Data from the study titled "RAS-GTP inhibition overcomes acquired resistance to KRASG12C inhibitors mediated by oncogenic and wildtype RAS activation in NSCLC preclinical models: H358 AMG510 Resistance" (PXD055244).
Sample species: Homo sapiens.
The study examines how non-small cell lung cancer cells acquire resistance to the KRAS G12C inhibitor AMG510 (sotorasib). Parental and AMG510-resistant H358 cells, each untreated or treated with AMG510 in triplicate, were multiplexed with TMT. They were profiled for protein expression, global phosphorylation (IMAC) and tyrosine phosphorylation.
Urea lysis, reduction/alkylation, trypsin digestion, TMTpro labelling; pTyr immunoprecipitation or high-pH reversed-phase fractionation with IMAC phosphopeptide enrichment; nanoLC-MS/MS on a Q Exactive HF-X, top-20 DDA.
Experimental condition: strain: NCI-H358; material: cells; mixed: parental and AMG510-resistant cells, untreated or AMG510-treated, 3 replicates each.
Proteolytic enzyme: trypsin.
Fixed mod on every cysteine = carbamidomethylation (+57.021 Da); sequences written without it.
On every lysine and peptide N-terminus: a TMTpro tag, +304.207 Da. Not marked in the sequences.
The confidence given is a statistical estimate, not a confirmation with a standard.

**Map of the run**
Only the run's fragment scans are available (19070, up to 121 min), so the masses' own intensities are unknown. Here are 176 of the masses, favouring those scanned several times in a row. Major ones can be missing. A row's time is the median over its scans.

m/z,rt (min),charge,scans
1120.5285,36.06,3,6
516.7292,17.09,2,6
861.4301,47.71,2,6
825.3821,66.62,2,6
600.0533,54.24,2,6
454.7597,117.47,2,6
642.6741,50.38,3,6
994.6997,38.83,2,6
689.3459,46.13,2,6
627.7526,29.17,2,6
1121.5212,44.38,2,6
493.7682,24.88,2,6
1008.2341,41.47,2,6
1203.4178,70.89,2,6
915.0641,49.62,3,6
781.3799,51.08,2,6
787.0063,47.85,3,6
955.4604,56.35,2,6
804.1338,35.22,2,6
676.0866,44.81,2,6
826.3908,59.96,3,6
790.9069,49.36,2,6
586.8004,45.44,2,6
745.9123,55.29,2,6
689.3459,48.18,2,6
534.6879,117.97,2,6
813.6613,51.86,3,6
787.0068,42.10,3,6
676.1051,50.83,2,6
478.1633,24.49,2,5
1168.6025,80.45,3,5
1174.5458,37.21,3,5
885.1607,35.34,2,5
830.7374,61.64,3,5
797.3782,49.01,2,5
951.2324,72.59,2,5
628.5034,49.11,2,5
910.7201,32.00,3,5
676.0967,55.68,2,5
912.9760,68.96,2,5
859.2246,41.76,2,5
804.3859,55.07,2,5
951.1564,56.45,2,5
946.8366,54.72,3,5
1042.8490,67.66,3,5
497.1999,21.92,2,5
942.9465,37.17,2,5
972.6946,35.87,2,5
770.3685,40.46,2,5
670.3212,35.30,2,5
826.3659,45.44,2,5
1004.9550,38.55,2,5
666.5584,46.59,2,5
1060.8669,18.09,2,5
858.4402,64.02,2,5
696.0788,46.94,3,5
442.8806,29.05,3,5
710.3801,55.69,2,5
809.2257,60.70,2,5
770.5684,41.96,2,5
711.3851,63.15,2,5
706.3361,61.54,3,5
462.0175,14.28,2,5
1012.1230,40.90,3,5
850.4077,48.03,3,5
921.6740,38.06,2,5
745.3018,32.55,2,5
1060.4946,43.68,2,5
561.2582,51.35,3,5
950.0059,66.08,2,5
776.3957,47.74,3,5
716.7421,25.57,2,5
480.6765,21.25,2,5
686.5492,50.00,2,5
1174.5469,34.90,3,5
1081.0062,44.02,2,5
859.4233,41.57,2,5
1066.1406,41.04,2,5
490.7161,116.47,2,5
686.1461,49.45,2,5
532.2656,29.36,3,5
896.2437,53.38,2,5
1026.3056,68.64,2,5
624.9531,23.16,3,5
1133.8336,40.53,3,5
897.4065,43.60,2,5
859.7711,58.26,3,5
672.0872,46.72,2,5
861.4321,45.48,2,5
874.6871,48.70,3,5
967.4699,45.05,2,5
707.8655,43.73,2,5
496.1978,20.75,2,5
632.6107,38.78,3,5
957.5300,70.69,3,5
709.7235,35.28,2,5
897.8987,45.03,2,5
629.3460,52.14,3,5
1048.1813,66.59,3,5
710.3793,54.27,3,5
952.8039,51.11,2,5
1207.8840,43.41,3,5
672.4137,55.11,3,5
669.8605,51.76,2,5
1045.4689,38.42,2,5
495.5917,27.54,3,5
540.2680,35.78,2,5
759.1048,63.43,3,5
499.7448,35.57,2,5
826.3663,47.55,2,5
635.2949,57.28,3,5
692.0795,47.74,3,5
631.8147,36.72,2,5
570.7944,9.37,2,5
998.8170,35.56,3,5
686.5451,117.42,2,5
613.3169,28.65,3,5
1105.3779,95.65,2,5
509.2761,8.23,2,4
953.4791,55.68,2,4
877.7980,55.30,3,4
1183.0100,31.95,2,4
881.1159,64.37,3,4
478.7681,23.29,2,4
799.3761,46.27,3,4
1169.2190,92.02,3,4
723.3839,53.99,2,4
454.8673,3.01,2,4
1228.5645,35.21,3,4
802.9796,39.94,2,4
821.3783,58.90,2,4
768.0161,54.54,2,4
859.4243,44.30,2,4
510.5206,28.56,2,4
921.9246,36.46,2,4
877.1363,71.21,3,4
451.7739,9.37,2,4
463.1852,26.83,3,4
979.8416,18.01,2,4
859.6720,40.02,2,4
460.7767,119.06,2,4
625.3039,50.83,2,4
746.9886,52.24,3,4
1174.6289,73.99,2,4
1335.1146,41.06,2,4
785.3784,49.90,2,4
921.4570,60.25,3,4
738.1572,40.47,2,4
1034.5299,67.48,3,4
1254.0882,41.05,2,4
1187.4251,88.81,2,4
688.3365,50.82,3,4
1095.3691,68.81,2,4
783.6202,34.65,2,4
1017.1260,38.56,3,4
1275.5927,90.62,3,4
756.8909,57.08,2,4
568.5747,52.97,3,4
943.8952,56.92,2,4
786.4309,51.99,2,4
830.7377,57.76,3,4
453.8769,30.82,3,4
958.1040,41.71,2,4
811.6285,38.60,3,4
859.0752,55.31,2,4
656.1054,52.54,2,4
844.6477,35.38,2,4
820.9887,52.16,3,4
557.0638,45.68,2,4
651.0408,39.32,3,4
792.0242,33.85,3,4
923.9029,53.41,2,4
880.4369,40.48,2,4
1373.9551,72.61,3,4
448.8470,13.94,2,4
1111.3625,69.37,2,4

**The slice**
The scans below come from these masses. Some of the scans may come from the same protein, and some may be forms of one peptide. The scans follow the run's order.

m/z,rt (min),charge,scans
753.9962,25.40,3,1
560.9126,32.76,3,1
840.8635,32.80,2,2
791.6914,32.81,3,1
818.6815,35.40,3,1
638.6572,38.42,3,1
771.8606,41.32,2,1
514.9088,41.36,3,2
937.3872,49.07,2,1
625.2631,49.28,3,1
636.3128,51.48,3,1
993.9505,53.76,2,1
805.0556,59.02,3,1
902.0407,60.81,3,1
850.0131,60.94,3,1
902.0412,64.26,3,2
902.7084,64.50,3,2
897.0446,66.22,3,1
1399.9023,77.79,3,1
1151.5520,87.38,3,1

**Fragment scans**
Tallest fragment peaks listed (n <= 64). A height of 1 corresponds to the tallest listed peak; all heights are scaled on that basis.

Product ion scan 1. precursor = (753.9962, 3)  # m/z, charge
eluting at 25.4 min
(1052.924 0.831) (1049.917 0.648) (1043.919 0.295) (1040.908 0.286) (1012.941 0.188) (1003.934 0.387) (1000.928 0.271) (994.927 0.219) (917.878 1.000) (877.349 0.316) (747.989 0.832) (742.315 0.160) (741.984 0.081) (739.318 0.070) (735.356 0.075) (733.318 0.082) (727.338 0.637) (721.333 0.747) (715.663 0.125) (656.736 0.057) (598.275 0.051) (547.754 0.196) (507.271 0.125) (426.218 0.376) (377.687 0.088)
Peak labels: 377.69 [y6^2] | 426.22 [y3] | 507.27 [b2] | 547.75 [y9^2] | 721.33 [parent-H3PO4^3] | 735.36 [b4] | 747.99 [parent-H2O^3] | 877.35 [y14^2] | 917.88 [b13^2]
Best match: SDNNY[+79.9663]STPNERGDHNR
Conf.: very likely

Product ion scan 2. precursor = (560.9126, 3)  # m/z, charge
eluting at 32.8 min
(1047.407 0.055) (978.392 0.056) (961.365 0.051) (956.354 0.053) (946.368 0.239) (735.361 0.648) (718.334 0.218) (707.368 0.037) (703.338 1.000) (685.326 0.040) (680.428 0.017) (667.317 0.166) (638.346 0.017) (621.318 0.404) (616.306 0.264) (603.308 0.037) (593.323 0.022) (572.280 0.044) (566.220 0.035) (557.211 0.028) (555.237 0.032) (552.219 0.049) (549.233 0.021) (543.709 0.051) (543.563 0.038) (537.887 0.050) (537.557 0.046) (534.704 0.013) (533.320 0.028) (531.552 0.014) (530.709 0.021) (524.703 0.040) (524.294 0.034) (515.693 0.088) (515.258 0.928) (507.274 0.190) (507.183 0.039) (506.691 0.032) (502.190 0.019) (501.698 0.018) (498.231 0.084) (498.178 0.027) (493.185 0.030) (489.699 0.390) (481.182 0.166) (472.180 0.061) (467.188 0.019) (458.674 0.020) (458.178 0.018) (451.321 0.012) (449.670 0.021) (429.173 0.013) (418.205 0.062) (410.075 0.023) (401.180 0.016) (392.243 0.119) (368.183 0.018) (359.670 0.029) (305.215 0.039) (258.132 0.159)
Against scan 1, the neutral mass is about 579.25 Da lighter. The peaks in common include scan 1's b2 and b4. Shifted by that mass, divided by the ion's charge: that scan's y9^2 to 258.13 (y4^2 here).
Peak labels: 258.13 [y4^2] | 305.22 [tag ion] | 392.24 [b1] | 401.18 [y3-NH3] | 418.21 [y3] | 498.23 [y4-NH3] | 507.27 [b2] | 515.26 [y4] | 530.71 [y8^2] | 555.24 [parent-NH3^3] | 593.32 [a3] | 603.31 [b3-H2O] | 616.31 [y5] | 621.32 [b3] | 685.33 [y6-H2O] | 703.34 [y6] | 707.37 [a4] | 718.33 [b4-NH3] | 735.36 [b4] | 946.37 [y7] | 961.37 [b5-NH3] | 978.39 [b5] | 1047.41 [b6-H2O]
Best match: SDNNY[+79.9663]STPNER
Conf.: near certain

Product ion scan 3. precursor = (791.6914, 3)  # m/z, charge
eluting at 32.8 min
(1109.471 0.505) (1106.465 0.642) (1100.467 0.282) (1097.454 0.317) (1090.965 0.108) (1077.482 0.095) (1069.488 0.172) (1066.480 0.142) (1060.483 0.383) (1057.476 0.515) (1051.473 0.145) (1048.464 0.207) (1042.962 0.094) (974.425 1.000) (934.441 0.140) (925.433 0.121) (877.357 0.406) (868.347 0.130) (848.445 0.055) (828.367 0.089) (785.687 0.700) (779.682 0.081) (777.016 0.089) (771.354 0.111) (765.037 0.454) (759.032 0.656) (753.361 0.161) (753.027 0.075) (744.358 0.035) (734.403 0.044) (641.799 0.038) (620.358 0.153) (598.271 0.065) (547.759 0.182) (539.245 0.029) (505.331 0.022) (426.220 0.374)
Peak labels: 426.22 [y3] | 505.33 [b2] | 539.25 [y9-NH3^2] | 547.76 [y9^2] | 598.27 [y5] | 620.36 [b3] | 734.40 [b4] | 759.03 [parent-H3PO4^3] | 771.35 [y13-H3PO4^2] | 785.69 [parent-H2O^3] | 828.37 [y14-H3PO4^2] | 848.45 [b5] | 868.35 [y14-H2O^2] | 877.36 [y14^2] | 925.43 [b14-H3PO4^2] | 974.43 [b14^2] | 1042.96 [b15^2] | 1077.48 [y9-NH3] | 1090.97 [b16-H2O^2]
Best match: SLDNNYST[+79.9663]PNERGDHNR
Conf.: toss-up
Could also be: SLDNNY[+79.9663]STPNERGDHNR (long shot); SLDNNYS[+79.9663]TPNERGDHNR (long shot)
The doubt is over which residue is modified.

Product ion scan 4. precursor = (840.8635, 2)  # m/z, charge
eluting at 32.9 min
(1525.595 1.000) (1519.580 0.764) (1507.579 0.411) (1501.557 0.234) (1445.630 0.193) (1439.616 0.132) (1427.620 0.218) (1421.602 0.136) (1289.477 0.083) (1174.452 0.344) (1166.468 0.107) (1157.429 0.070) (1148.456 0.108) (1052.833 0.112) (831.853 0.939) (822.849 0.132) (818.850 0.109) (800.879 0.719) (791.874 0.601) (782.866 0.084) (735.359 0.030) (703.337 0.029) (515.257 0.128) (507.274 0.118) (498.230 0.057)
Same neutral mass as scan 2, in a different charge state and at about the same time. Shared peaks include scan 2's b2, b4, y4 and y6.
Peak labels: 498.23 [y4-NH3] | 507.27 [b2] | 515.26 [y4] | 703.34 [y6] | 735.36 [b4] | 791.87 [parent-H3PO4^2] | 831.85 [parent-H2O^2] | 1148.46 [b7-H2O] | 1157.43 [y9-NH3] | 1166.47 [b7] | 1174.45 [y9] | 1289.48 [y10]
Best match: SDNNY[+79.9663]STPNER
Conf.: near certain

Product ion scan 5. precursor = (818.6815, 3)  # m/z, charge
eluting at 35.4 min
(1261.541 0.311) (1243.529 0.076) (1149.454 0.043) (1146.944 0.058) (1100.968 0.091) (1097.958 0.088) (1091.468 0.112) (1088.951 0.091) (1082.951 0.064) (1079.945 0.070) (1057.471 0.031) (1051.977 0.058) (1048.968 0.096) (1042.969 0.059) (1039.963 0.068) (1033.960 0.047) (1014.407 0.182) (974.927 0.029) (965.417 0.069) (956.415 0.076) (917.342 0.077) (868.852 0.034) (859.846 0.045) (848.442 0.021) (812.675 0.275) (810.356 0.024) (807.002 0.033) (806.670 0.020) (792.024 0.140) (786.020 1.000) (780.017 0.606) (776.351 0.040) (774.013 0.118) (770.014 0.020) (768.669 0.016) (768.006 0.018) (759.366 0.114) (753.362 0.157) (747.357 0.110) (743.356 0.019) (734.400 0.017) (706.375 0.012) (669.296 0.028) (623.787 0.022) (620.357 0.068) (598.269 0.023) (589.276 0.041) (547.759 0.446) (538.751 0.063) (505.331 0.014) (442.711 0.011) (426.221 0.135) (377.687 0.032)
Peak labels: 377.69 [y6^2] | 426.22 [y3] | 505.33 [b2] | 538.75 [y9-H2O^2] | 547.76 [y9^2] | 589.28 [y10-H3PO4^2] | 598.27 [y5] | 620.36 [b3] | 669.30 [int PNERGD] | 734.40 [b4] | 812.68 [parent-NH3^3] | 848.44 [b5] | 917.34 [y14^2] | 965.42 [b14-H3PO4^2] | 1014.41 [b14^2] | 1091.47 [b6] | 1261.54 [b8-H3PO4]
Best match: SLDNNY[+79.9663]ST[+79.9663]PNERGDHNR at M+1
Conf.: very likely

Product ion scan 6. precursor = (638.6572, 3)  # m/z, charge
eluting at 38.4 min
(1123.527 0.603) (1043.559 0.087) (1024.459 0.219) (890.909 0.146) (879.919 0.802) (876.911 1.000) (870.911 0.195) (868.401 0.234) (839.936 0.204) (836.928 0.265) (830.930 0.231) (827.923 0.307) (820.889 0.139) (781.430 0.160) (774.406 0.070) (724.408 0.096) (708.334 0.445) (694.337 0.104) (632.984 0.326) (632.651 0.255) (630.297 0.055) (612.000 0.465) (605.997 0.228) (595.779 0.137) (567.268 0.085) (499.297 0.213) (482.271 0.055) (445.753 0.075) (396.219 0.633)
Peak labels: 396.22 [b4^2] | 445.75 [b5^2] | 482.27 [y4-NH3] | 499.30 [y4] | 567.27 [b6^2] | 595.78 [b7^2] | 606.00 [parent-H3PO4^3] | 632.65 [parent-H2O^3] | 632.98 [parent-NH3^3] | 708.33 [b9^2] | 724.41 [y6] | 774.41 [b4-NH3] | 781.43 [y7] | 820.89 [b11^2] | 1024.46 [y8] | 1123.53 [y9]
Best match: SRQDVY[+79.9663]GPQPQVR
Conf.: near certain

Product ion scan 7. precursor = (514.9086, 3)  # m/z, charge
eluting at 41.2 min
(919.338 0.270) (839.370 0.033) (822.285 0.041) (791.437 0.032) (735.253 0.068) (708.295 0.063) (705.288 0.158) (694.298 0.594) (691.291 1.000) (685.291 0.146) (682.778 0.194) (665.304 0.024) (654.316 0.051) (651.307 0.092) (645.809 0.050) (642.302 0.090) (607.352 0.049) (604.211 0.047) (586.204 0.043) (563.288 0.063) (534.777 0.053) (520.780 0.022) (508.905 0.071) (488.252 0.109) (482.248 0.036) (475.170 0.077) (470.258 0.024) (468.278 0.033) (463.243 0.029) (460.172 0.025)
Peak labels: 460.17 [y7^2] | 468.28 [b1] | 470.26 [b5^2] | 475.17 [y3] | 482.25 [parent-H3PO4^3] | 508.91 [parent-H2O^3] | 534.78 [b6^2] | 563.29 [b7^2] | 586.20 [y4-H2O] | 604.21 [y4] | 607.35 [b2-NH3] | 735.25 [y5] | 791.44 [b4-NH3] | 822.29 [y6] | 919.34 [y7]
Best match: YRPSMEGY[+79.9663]R
Conf.: near certain

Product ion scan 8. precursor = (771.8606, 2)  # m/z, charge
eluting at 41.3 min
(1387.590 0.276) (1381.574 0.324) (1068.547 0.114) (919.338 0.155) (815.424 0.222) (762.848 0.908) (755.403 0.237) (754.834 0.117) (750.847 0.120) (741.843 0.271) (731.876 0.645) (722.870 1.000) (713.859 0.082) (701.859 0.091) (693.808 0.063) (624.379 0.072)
Peak labels: 624.38 [b2] | 722.87 [parent-H3PO4^2] | 762.85 [parent-H2O^2] | 919.34 [y7] | 1068.55 [b6]
Best match: YRPSMEGY[+79.9663]R
Conf.: very likely

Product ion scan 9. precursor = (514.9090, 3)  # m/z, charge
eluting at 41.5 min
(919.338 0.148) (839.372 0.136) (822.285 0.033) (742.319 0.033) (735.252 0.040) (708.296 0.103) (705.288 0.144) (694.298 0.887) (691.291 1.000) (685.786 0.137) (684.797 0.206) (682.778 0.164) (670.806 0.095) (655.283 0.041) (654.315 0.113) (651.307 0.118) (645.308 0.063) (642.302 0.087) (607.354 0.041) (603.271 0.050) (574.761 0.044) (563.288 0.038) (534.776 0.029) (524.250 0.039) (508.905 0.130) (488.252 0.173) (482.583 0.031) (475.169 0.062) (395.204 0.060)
The same precursor as scan 7 and at about the same time. Recurring here: that scan's b6^2, b7^2, y3, y5, y6 and y7.
Peak labels: 475.17 [y3] | 508.91 [parent-H2O^3] | 534.78 [b6^2] | 563.29 [b7^2] | 607.35 [b2-NH3] | 684.80 [b8^2] | 735.25 [y5] | 822.29 [y6] | 919.34 [y7]
Best match: YRPSMEGY[+79.9663]R
Conf.: likely
Could also be: Y[+79.9663]RPSMEGYR (long shot)
The doubt is over which residue is modified.

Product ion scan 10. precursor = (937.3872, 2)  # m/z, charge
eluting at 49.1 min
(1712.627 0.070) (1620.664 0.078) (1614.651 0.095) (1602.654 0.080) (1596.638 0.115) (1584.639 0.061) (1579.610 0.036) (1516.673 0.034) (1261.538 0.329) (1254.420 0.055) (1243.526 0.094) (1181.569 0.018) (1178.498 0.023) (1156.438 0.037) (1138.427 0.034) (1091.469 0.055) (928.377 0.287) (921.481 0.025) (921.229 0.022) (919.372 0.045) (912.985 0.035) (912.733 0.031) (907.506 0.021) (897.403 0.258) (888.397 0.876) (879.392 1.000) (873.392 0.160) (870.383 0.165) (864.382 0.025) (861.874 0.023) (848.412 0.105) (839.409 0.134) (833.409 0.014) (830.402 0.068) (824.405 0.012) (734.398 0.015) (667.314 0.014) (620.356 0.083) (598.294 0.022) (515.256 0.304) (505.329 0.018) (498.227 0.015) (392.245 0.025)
Peak labels: 392.25 [b1] | 498.23 [y4-NH3] | 505.33 [b2] | 515.26 [y4] | 598.29 [y5-H3PO4] | 620.36 [b3] | 734.40 [b4] | 888.40 [parent-H3PO4^2] | 928.38 [parent-H2O^2] | 1091.47 [b6] | 1156.44 [y9-H3PO4] | 1178.50 [b7] | 1254.42 [y9] | 1261.54 [b8-H3PO4]
Best match: SLDNNY[+79.9663]ST[+79.9663]PNER
Conf.: near certain

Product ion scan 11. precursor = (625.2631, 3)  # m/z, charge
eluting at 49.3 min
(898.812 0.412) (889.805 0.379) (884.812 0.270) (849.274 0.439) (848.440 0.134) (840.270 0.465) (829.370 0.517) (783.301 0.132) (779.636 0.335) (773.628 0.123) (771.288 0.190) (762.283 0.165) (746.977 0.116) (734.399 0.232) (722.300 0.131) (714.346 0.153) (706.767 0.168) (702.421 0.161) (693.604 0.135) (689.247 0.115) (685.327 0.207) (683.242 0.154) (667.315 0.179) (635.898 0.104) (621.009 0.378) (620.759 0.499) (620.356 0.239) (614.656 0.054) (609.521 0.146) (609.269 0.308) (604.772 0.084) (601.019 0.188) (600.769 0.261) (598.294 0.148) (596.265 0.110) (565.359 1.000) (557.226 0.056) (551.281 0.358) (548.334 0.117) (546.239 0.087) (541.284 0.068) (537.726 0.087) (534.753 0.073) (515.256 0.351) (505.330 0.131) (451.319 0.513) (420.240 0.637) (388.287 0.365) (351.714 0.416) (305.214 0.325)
The same neutral mass as scan 10, at another charge and at about the same time. The peaks in common include that scan's b2, b3, b4 and y4.
Peak labels: 305.21 [tag ion] | 505.33 [b2] | 515.26 [y4] | 598.29 [y5-H3PO4] | 620.36 [b3] | 685.33 [y6-H3PO4] | 734.40 [b4] | 783.30 [y6] | 848.44 [b5]
Best match: SLDNNY[+79.9663]ST[+79.9663]PNER
Conf.: likely
Could also be: SLDNNY[+79.9663]S[+79.9663]TPNER (long shot)
The doubt is over which residue is modified.

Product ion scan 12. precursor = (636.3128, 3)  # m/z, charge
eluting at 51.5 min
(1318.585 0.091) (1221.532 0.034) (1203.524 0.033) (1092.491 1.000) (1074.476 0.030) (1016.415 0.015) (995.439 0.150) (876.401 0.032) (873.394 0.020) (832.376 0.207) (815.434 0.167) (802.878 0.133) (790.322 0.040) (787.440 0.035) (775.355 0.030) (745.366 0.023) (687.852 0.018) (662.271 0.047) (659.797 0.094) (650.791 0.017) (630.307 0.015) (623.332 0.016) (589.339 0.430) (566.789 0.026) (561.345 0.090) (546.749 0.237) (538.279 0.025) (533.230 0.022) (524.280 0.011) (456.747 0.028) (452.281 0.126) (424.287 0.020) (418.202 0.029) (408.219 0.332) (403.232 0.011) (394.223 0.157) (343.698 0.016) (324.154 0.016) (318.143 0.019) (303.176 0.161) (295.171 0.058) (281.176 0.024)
Peak labels: 295.17 [b2^2] | 303.18 [y2] | 318.14 [int PYG] | 324.15 [int PEP] | 343.70 [b3^2] | 408.22 [b4^2] | 418.20 [y3] | 424.29 [a1] | 452.28 [b1] | 456.75 [b5^2] | 533.23 [y4] | 538.28 [b6^2] | 546.75 [y9^2] | 561.35 [a2] | 566.79 [b7^2] | 589.34 [b2] | 623.33 [b8^2] | 630.31 [parent-H2O^3] | 650.79 [y11-H2O^2] | 659.80 [y11^2] | 662.27 [y5] | 687.85 [b9^2] | 745.37 [b10^2] | 775.36 [y6] | 787.44 [a4] | 802.88 [b11^2] | 815.43 [b4] | 832.38 [y7] | 995.44 [y8] | 1074.48 [y9-H2O] | 1092.49 [y9] | 1203.52 [y10-H2O] | 1221.53 [y10] | 1318.59 [y11]
Best match: FHPEPYGLEDDQR
Conf.: near certain

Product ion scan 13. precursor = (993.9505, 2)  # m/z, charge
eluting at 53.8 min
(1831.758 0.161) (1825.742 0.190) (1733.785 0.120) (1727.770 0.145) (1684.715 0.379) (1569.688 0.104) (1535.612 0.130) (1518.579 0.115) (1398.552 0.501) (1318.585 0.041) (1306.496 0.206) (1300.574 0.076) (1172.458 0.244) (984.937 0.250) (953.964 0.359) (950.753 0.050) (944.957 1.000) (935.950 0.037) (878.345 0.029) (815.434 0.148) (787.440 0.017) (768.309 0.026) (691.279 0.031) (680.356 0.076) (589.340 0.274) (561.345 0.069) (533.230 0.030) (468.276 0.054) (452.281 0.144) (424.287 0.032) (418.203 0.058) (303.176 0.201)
Compared with scan 12, the neutral mass is about 79.97 Da heavier. Recurring here: that scan's b1, b2, b4, y2, y3 and y4. Moved by the same mass: that scan's y9 to 1172.46, y11 to 1398.55.
Peak labels: 303.18 [y2] | 418.20 [y3] | 424.29 [a1] | 452.28 [b1] | 533.23 [y4] | 561.35 [a2] | 589.34 [b2] | 768.31 [y12^2] | 787.44 [a4] | 815.43 [b4] | 944.96 [parent-H3PO4^2] | 984.94 [parent-H2O^2] | 1172.46 [y9] | 1398.55 [y11] | 1518.58 [y12-NH3] | 1535.61 [y12] | 1569.69 [b10] | 1684.72 [b11]
Best match: FHPEPY[+79.9663]GLEDDQR
Conf.: near certain

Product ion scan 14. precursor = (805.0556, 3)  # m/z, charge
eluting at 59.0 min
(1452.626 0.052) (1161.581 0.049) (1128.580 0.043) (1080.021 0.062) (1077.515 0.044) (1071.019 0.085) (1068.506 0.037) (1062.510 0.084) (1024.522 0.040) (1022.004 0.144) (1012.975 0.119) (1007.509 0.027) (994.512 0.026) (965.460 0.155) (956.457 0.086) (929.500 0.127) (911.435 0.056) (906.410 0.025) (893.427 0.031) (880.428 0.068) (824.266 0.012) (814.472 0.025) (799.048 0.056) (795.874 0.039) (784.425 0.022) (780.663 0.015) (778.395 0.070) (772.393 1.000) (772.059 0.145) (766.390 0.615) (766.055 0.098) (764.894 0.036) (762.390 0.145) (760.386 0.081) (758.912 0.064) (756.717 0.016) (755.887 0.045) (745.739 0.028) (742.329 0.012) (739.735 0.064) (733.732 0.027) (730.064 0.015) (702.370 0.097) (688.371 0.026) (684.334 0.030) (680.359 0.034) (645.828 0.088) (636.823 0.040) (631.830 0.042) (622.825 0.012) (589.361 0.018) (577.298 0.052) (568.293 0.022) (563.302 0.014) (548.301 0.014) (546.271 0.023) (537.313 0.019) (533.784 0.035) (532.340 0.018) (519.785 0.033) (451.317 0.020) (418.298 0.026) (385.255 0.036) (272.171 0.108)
Peak labels: 272.17 [y2] | 385.26 [y3] | 418.30 [b1] | 532.34 [b2] | 533.78 [b7^2] | 568.29 [b8-H2O^2] | 577.30 [b8^2] | 589.36 [b3] | 636.82 [b9-H2O^2] | 645.83 [b9^2] | 702.37 [b10^2] | 742.33 [y11^2] | 758.91 [b11^2] | 772.06 [parent-H3PO4^3] | 772.39 [parent-H3PO4^3+i] | 799.05 [parent-NH3^3] | 814.47 [b5] | 880.43 [b12^2] | 911.44 [y7-H3PO4] | 929.50 [b6] | 965.46 [b14-H3PO4^2] | 1022.00 [b15-H3PO4^2] | 1024.52 [y8-H3PO4] | 1161.58 [y9-H3PO4]
Best match: LNGPQDHSHLLY[+79.9663]ST[+79.9663]IPR at M+1
Conf.: likely
Could also be: LNGPQDHSHLLY[+79.9663]S[+79.9663]TIPR at M+1 (long shot)
The doubt is over which residue is modified.

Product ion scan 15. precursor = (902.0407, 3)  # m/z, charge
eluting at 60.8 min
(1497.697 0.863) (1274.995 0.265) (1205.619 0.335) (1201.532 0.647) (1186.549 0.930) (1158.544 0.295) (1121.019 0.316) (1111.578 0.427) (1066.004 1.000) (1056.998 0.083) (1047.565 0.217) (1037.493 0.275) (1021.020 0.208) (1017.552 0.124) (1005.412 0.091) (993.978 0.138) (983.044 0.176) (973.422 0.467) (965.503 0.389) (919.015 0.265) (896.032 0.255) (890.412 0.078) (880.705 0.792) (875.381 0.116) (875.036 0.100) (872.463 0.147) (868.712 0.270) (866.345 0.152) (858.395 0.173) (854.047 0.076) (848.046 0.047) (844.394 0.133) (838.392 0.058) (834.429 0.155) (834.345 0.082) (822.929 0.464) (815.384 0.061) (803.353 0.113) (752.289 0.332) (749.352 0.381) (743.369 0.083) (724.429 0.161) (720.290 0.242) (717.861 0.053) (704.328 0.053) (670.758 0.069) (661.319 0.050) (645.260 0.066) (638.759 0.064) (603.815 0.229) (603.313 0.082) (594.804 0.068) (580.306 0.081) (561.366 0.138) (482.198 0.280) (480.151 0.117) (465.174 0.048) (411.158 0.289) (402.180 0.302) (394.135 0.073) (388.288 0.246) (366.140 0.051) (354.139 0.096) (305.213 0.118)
Peak labels: 305.21 [tag ion] | 402.18 [y6^2] | 580.31 [b3] | 638.76 [y11-CH4SO^2] | 670.76 [y11^2] | 720.29 [y12-CH4SO^2] | 743.37 [b4] | 752.29 [y12^2] | 803.35 [y6] | 834.35 [y14-CH4SO^2] | 858.40 [b5] | 866.35 [y14^2] | 880.71 [parent-CH4SO^3] | 896.03 [parent-H2O^3] | 973.42 [b6] | 1005.41 [y8] | 1201.53 [b8]
Best match: SMGYDDLDYGM[+15.9949]MSDY[+79.9663]GTARR
Conf.: toss-up
Could also be: SMGYDDLDYGMM[+15.9949]SDY[+79.9663]GTARR (toss-up)
The doubt is over which residue is modified.

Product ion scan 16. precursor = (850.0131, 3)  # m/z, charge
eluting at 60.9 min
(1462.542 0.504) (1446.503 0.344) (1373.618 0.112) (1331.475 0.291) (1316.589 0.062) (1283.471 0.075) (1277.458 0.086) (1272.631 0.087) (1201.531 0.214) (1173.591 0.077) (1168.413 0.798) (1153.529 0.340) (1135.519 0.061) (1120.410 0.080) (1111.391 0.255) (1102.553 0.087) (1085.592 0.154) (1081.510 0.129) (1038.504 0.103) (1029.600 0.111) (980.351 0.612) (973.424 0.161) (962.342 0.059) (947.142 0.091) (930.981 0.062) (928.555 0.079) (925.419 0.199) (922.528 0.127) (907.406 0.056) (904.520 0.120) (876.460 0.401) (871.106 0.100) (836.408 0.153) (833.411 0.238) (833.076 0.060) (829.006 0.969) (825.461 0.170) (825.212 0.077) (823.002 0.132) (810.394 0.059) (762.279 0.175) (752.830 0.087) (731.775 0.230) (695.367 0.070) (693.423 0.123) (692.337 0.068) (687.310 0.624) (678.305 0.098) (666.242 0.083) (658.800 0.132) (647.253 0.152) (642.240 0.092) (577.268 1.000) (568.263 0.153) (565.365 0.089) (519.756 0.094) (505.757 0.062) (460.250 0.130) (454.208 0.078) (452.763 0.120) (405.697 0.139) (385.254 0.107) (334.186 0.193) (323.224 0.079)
Peak labels: 647.25 [y5] | 666.24 [y11^2] | 695.37 [b4-CH4SO] | 762.28 [y6] | 810.39 [b5-CH4SO] | 925.42 [b6-CH4SO] | 962.34 [y8-H2O] | 980.35 [y8] | 1038.50 [b7-CH4SO] | 1111.39 [y9] | 1153.53 [b8-CH4SO] | 1168.41 [y10] | 1316.59 [b9-CH4SO] | 1331.48 [y11] | 1373.62 [b10-CH4SO] | 1446.50 [y12]
Best match: SM[+15.9949]GYDDLDYGMMSDY[+79.9663]GTAR
Conf.: likely

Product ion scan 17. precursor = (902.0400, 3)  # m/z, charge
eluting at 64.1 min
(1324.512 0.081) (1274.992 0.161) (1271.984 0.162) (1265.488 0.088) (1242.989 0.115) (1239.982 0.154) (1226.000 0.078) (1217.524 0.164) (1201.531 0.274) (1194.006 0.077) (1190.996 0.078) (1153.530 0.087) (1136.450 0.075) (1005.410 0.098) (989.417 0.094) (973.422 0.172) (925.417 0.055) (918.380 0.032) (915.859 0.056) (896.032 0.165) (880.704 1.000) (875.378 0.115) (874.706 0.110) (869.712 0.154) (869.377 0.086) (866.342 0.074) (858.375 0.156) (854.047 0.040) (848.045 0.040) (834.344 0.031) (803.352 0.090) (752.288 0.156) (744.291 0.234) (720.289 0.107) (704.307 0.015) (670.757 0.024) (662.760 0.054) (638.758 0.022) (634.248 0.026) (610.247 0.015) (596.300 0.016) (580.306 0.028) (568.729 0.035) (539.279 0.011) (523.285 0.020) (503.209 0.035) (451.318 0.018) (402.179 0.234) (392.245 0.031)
Peak labels: 392.25 [b1] | 402.18 [y6^2] | 503.21 [y8^2] | 539.28 [b2] | 568.73 [y9^2] | 596.30 [b3] | 634.25 [y10^2] | 662.76 [y11^2] | 744.29 [y12^2] | 803.35 [y6] | 869.38 [parent-H3PO4^3] | 869.71 [parent-H3PO4^3+i] | 880.70 [parent-CH4SO^3] | 896.03 [parent-H2O^3] | 915.86 [y15^2] | 918.38 [y7] | 925.42 [b6-CH4SO] | 989.42 [b6] | 1005.41 [y8] | 1136.45 [y9] | 1153.53 [b8-CH4SO] | 1217.52 [b8] | 1265.49 [b19^2] | 1324.51 [y11]
Best match: SM[+15.9949]GYDDLDYGMMSDY[+79.9663]GTARR
Conf.: very likely

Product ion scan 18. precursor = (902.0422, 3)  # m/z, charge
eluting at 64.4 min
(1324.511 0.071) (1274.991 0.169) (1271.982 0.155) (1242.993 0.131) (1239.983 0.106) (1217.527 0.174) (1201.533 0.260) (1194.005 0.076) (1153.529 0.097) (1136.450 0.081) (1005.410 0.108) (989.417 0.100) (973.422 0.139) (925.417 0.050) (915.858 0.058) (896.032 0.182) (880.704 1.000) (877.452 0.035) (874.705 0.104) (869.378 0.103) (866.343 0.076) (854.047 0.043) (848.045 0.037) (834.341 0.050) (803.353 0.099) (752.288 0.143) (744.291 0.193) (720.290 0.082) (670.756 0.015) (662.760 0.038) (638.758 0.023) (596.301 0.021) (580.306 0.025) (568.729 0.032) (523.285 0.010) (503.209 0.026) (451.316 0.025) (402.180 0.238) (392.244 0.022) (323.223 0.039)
The same precursor as scan 17 and at about the same time. A modification may sit on another residue here, which would move the fragments between the two sites. Recurring here: that scan's b1, y6, y6^2, y8, y8^2, y9 and y9^2.
Peak labels: 392.24 [b1] | 402.18 [y6^2] | 503.21 [y8^2] | 523.29 [b2] | 568.73 [y9^2] | 580.31 [b3] | 638.76 [y11-CH4SO^2] | 670.76 [y11^2] | 720.29 [y12-CH4SO^2] | 752.29 [y12^2] | 803.35 [y6] | 834.34 [y14-CH4SO^2] | 866.34 [y14^2] | 869.38 [parent-H3PO4^3] | 880.70 [parent-CH4SO^3] | 896.03 [parent-H2O^3] | 973.42 [b6] | 1005.41 [y8] | 1136.45 [y9] | 1201.53 [b8]
Best match: SMGYDDLDYGM[+15.9949]MSDY[+79.9663]GTARR
Conf.: toss-up
Could also be: SM[+15.9949]GYDDLDYGMMSDY[+79.9663]GTARR (long shot)
The doubt is over which residue is modified.

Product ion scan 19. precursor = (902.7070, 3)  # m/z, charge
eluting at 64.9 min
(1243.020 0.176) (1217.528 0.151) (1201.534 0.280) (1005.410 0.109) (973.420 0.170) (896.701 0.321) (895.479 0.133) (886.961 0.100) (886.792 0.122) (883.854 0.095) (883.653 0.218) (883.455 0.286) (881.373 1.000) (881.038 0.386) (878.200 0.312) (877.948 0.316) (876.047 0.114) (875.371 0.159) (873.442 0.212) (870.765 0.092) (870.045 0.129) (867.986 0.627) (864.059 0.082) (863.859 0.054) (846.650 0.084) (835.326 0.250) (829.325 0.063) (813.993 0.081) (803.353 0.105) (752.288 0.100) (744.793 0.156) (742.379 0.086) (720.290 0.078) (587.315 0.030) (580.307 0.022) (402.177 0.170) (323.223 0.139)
Peak labels: 402.18 [y6^2] | 580.31 [b3] | 720.29 [y12-CH4SO^2] | 752.29 [y12^2] | 803.35 [y6] | 973.42 [b6] | 1005.41 [y8] | 1201.53 [b8]
Best match: SMGYDDLDYGMM[+15.9949]SDY[+79.9663]GTARR at M+2
Conf.: long shot
Could also be: SMGYDDLDYGM[+15.9949]MSDY[+79.9663]GTARR at M+2 (long shot)
The doubt is over which residue is modified.

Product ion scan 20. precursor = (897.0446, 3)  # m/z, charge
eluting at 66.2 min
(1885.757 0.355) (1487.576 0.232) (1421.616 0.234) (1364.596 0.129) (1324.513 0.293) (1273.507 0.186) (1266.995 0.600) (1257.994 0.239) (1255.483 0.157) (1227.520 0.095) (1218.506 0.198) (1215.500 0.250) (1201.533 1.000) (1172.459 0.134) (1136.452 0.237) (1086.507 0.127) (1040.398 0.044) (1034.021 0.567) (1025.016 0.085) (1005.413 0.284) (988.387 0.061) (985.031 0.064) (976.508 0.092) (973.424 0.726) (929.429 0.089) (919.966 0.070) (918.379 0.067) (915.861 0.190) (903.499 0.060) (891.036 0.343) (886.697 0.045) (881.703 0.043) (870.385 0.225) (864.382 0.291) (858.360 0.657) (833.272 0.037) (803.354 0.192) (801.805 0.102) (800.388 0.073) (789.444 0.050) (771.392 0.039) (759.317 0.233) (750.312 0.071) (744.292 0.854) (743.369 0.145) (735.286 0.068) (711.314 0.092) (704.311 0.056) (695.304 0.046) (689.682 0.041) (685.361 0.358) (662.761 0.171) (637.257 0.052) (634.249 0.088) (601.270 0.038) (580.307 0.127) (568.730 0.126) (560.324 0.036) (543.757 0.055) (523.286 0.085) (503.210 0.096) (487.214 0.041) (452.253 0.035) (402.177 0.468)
Peak labels: 402.18 [y6^2] | 503.21 [y8^2] | 523.29 [b2] | 560.32 [y5] | 568.73 [y9^2] | 580.31 [b3] | 634.25 [y10^2] | 662.76 [y11^2] | 735.29 [y12-H2O^2] | 743.37 [b4] | 744.29 [y12^2] | 801.81 [y13^2] | 803.35 [y6] | 891.04 [parent-NH3^3] | 915.86 [y15^2] | 918.38 [y7] | 973.42 [b6] | 988.39 [y8-NH3] | 1005.41 [y8] | 1086.51 [b7] | 1136.45 [y9] | 1201.53 [b8] | 1324.51 [y11] | 1364.60 [b9] | 1421.62 [b10] | 1487.58 [y12] | 1885.76 [b14]
Best match: SMGYDDLDYGMMSDY[+79.9663]GTARR at M+1
Conf.: near certain

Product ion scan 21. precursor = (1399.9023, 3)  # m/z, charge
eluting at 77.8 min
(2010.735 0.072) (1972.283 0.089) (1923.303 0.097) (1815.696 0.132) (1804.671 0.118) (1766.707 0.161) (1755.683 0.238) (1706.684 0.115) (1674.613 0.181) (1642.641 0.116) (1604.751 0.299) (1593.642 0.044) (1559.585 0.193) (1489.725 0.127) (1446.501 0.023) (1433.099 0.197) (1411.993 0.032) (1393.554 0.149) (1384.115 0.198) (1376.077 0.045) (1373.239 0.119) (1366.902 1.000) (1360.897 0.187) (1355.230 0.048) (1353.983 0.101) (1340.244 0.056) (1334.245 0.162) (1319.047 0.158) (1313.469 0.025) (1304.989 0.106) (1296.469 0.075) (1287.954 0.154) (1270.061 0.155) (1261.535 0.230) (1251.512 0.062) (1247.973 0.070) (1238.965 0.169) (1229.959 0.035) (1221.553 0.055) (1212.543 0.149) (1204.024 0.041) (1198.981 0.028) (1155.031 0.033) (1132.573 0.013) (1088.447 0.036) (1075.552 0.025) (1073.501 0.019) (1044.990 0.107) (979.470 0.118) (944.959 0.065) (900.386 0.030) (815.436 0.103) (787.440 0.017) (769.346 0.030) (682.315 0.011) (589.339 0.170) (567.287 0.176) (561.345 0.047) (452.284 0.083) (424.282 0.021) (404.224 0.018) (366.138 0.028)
Peak labels: 404.22 [y4] | 452.28 [b1] | 561.35 [a2] | 567.29 [y5] | 589.34 [b2] | 682.32 [y6] | 769.35 [y7] | 787.44 [a4] | 815.44 [b4] | 900.39 [y8] | 944.96 [b13^2] | 979.47 [b14-H3PO4^2] | 1044.99 [b15-H3PO4^2] | 1073.50 [b16-H3PO4^2] | 1075.55 [b6] | 1088.45 [y10] | 1132.57 [b7] | 1155.03 [b17-H3PO4^2] | 1204.02 [b17^2] | 1212.54 [b18-H3PO4^2] | 1261.54 [b18^2] | 1270.06 [b19-H3PO4^2] | 1287.95 [y21-NH3^2] | 1296.47 [y21^2] | 1304.99 [y22-H3PO4^2] | 1313.47 [y11-H2O] | 1319.05 [b19^2] | 1353.98 [y22^2] | 1384.12 [b21-H3PO4^2] | 1393.55 [parent-NH3^3] | 1433.10 [b21^2] | 1446.50 [y12] | 1489.73 [b10] | 1559.59 [y13] | 1604.75 [b11] | 1674.61 [y14]
Best match: FHPEPYGLEDDQRS[+79.9663]MGYDDLDY[+79.9663]GMMSDYGTAR at M+2
Conf.: near certain

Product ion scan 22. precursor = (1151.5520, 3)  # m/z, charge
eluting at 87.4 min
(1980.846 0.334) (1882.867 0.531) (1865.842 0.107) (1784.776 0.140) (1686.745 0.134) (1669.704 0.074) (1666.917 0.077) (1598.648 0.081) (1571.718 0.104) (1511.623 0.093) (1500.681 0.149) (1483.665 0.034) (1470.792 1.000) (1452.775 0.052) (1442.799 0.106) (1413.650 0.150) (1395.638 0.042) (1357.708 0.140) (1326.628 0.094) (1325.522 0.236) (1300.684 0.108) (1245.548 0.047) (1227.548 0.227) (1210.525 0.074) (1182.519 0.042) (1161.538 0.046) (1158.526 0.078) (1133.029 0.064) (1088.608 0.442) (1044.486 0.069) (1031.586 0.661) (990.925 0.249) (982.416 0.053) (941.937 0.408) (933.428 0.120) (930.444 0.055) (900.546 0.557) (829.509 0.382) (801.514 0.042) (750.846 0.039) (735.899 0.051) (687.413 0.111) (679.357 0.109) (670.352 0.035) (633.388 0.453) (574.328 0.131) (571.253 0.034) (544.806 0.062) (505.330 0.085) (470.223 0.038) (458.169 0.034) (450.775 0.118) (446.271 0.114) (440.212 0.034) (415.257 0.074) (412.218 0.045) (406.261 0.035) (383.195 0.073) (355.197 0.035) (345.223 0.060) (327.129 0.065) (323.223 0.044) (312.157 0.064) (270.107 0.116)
Peak labels: 270.11 [int GPD] | 312.16 [int PVD] | 327.13 [int GPDG] | 345.22 [y3] | 383.20 [int PDGL] | 406.26 [b1] | 446.27 [y4] | 470.22 [int PVDAS] | 505.33 [b2] | 571.25 [y9-NH3^2] | 574.33 [y5] | 633.39 [b3] | 687.41 [y6] | 750.85 [y13-H3PO4^2] | 801.51 [a5] | 829.51 [b5] | 900.55 [b6] | 930.44 [y7] | 941.94 [y17-H3PO4^2] | 982.42 [y17-NH3^2] | 990.93 [y17^2] | 1031.59 [b7] | 1044.49 [y8] | 1088.61 [b8] | 1133.03 [y21-H3PO4^2] | 1158.53 [y9] | 1161.54 [y22-H3PO4^2] | 1210.53 [y22^2] | 1227.55 [y10-H3PO4] | 1300.68 [b10] | 1325.52 [y10] | 1326.63 [y11-H3PO4] | 1357.71 [b11] | 1413.65 [y12-H3PO4] | 1442.80 [a12] | 1452.78 [b12-H2O] | 1470.79 [b12] | 1500.68 [y13-H3PO4] | 1511.62 [y12] | 1571.72 [y14-H3PO4] | 1598.65 [y13] | 1666.92 [b14] | 1669.70 [y14] | 1686.75 [y15-H3PO4] | 1882.87 [y17-H3PO4] | 1980.85 [y17]
Best match: TVQPVAMGPDGLPVDASSVS[+79.9663]NNY[+79.9663]IQTLGR at M+2
Conf.: near certain

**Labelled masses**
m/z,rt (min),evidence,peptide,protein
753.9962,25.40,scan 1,SDNNY[+79.9663]STPNERGDHNR,a variant or close relative of CTNND1
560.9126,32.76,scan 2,SDNNY[+79.9663]STPNER,a variant or close relative of CTNND1
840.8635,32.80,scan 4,SDNNY[+79.9663]STPNER,a variant or close relative of CTNND1
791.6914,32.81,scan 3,SLDNNYST[+79.9663]PNERGDHNR (site uncertain),CTNND1
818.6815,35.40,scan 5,SLDNNY[+79.9663]ST[+79.9663]PNERGDHNR at M+1,CTNND1
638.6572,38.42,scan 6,SRQDVY[+79.9663]GPQPQVR,CTNND1
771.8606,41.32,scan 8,YRPSMEGY[+79.9663]R,CTNND1
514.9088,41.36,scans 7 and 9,YRPSMEGY[+79.9663]R,CTNND1
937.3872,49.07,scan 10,SLDNNY[+79.9663]ST[+79.9663]PNER,CTNND1
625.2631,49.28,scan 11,SLDNNY[+79.9663]ST[+79.9663]PNER (site uncertain),CTNND1
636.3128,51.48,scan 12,FHPEPYGLEDDQR,CTNND1
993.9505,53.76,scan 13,FHPEPY[+79.9663]GLEDDQR,CTNND1
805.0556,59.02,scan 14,LNGPQDHSHLLY[+79.9663]ST[+79.9663]IPR at M+1 (site uncertain),CTNND1
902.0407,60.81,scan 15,SMGYDDLDYGM[+15.9949]MSDY[+79.9663]GTARR (site uncertain),CTNND1
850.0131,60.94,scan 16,SM[+15.9949]GYDDLDYGMMSDY[+79.9663]GTAR (uncertain),"CTNND1, if the peptide is right"
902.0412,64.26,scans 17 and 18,SM[+15.9949]GYDDLDYGMMSDY[+79.9663]GTARR,CTNND1
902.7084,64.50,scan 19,SMGYDDLDYGMM[+15.9949]SDY[+79.9663]GTARR at M+2 (only a guess),"CTNND1, if the peptide is right"
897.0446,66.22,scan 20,SMGYDDLDYGMMSDY[+79.9663]GTARR at M+1,CTNND1
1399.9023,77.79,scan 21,FHPEPYGLEDDQRS[+79.9663]MGYDDLDY[+79.9663]GMMSDYGTAR at M+2,CTNND1
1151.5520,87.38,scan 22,TVQPVAMGPDGLPVDASSVS[+79.9663]NNY[+79.9663]IQTLGR at M+2,CTNND1

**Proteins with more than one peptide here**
- Scans 1, 2, 3, 4, 5, 6, 7, 8, 9, 10, 11, 12, 13, 14, 15, 17, 18, 20, 21 and 22: 11 peptides of Catenin delta-1 (CTNND1, O60716) or of its close relatives. Scans 16 and 19 may belong here too.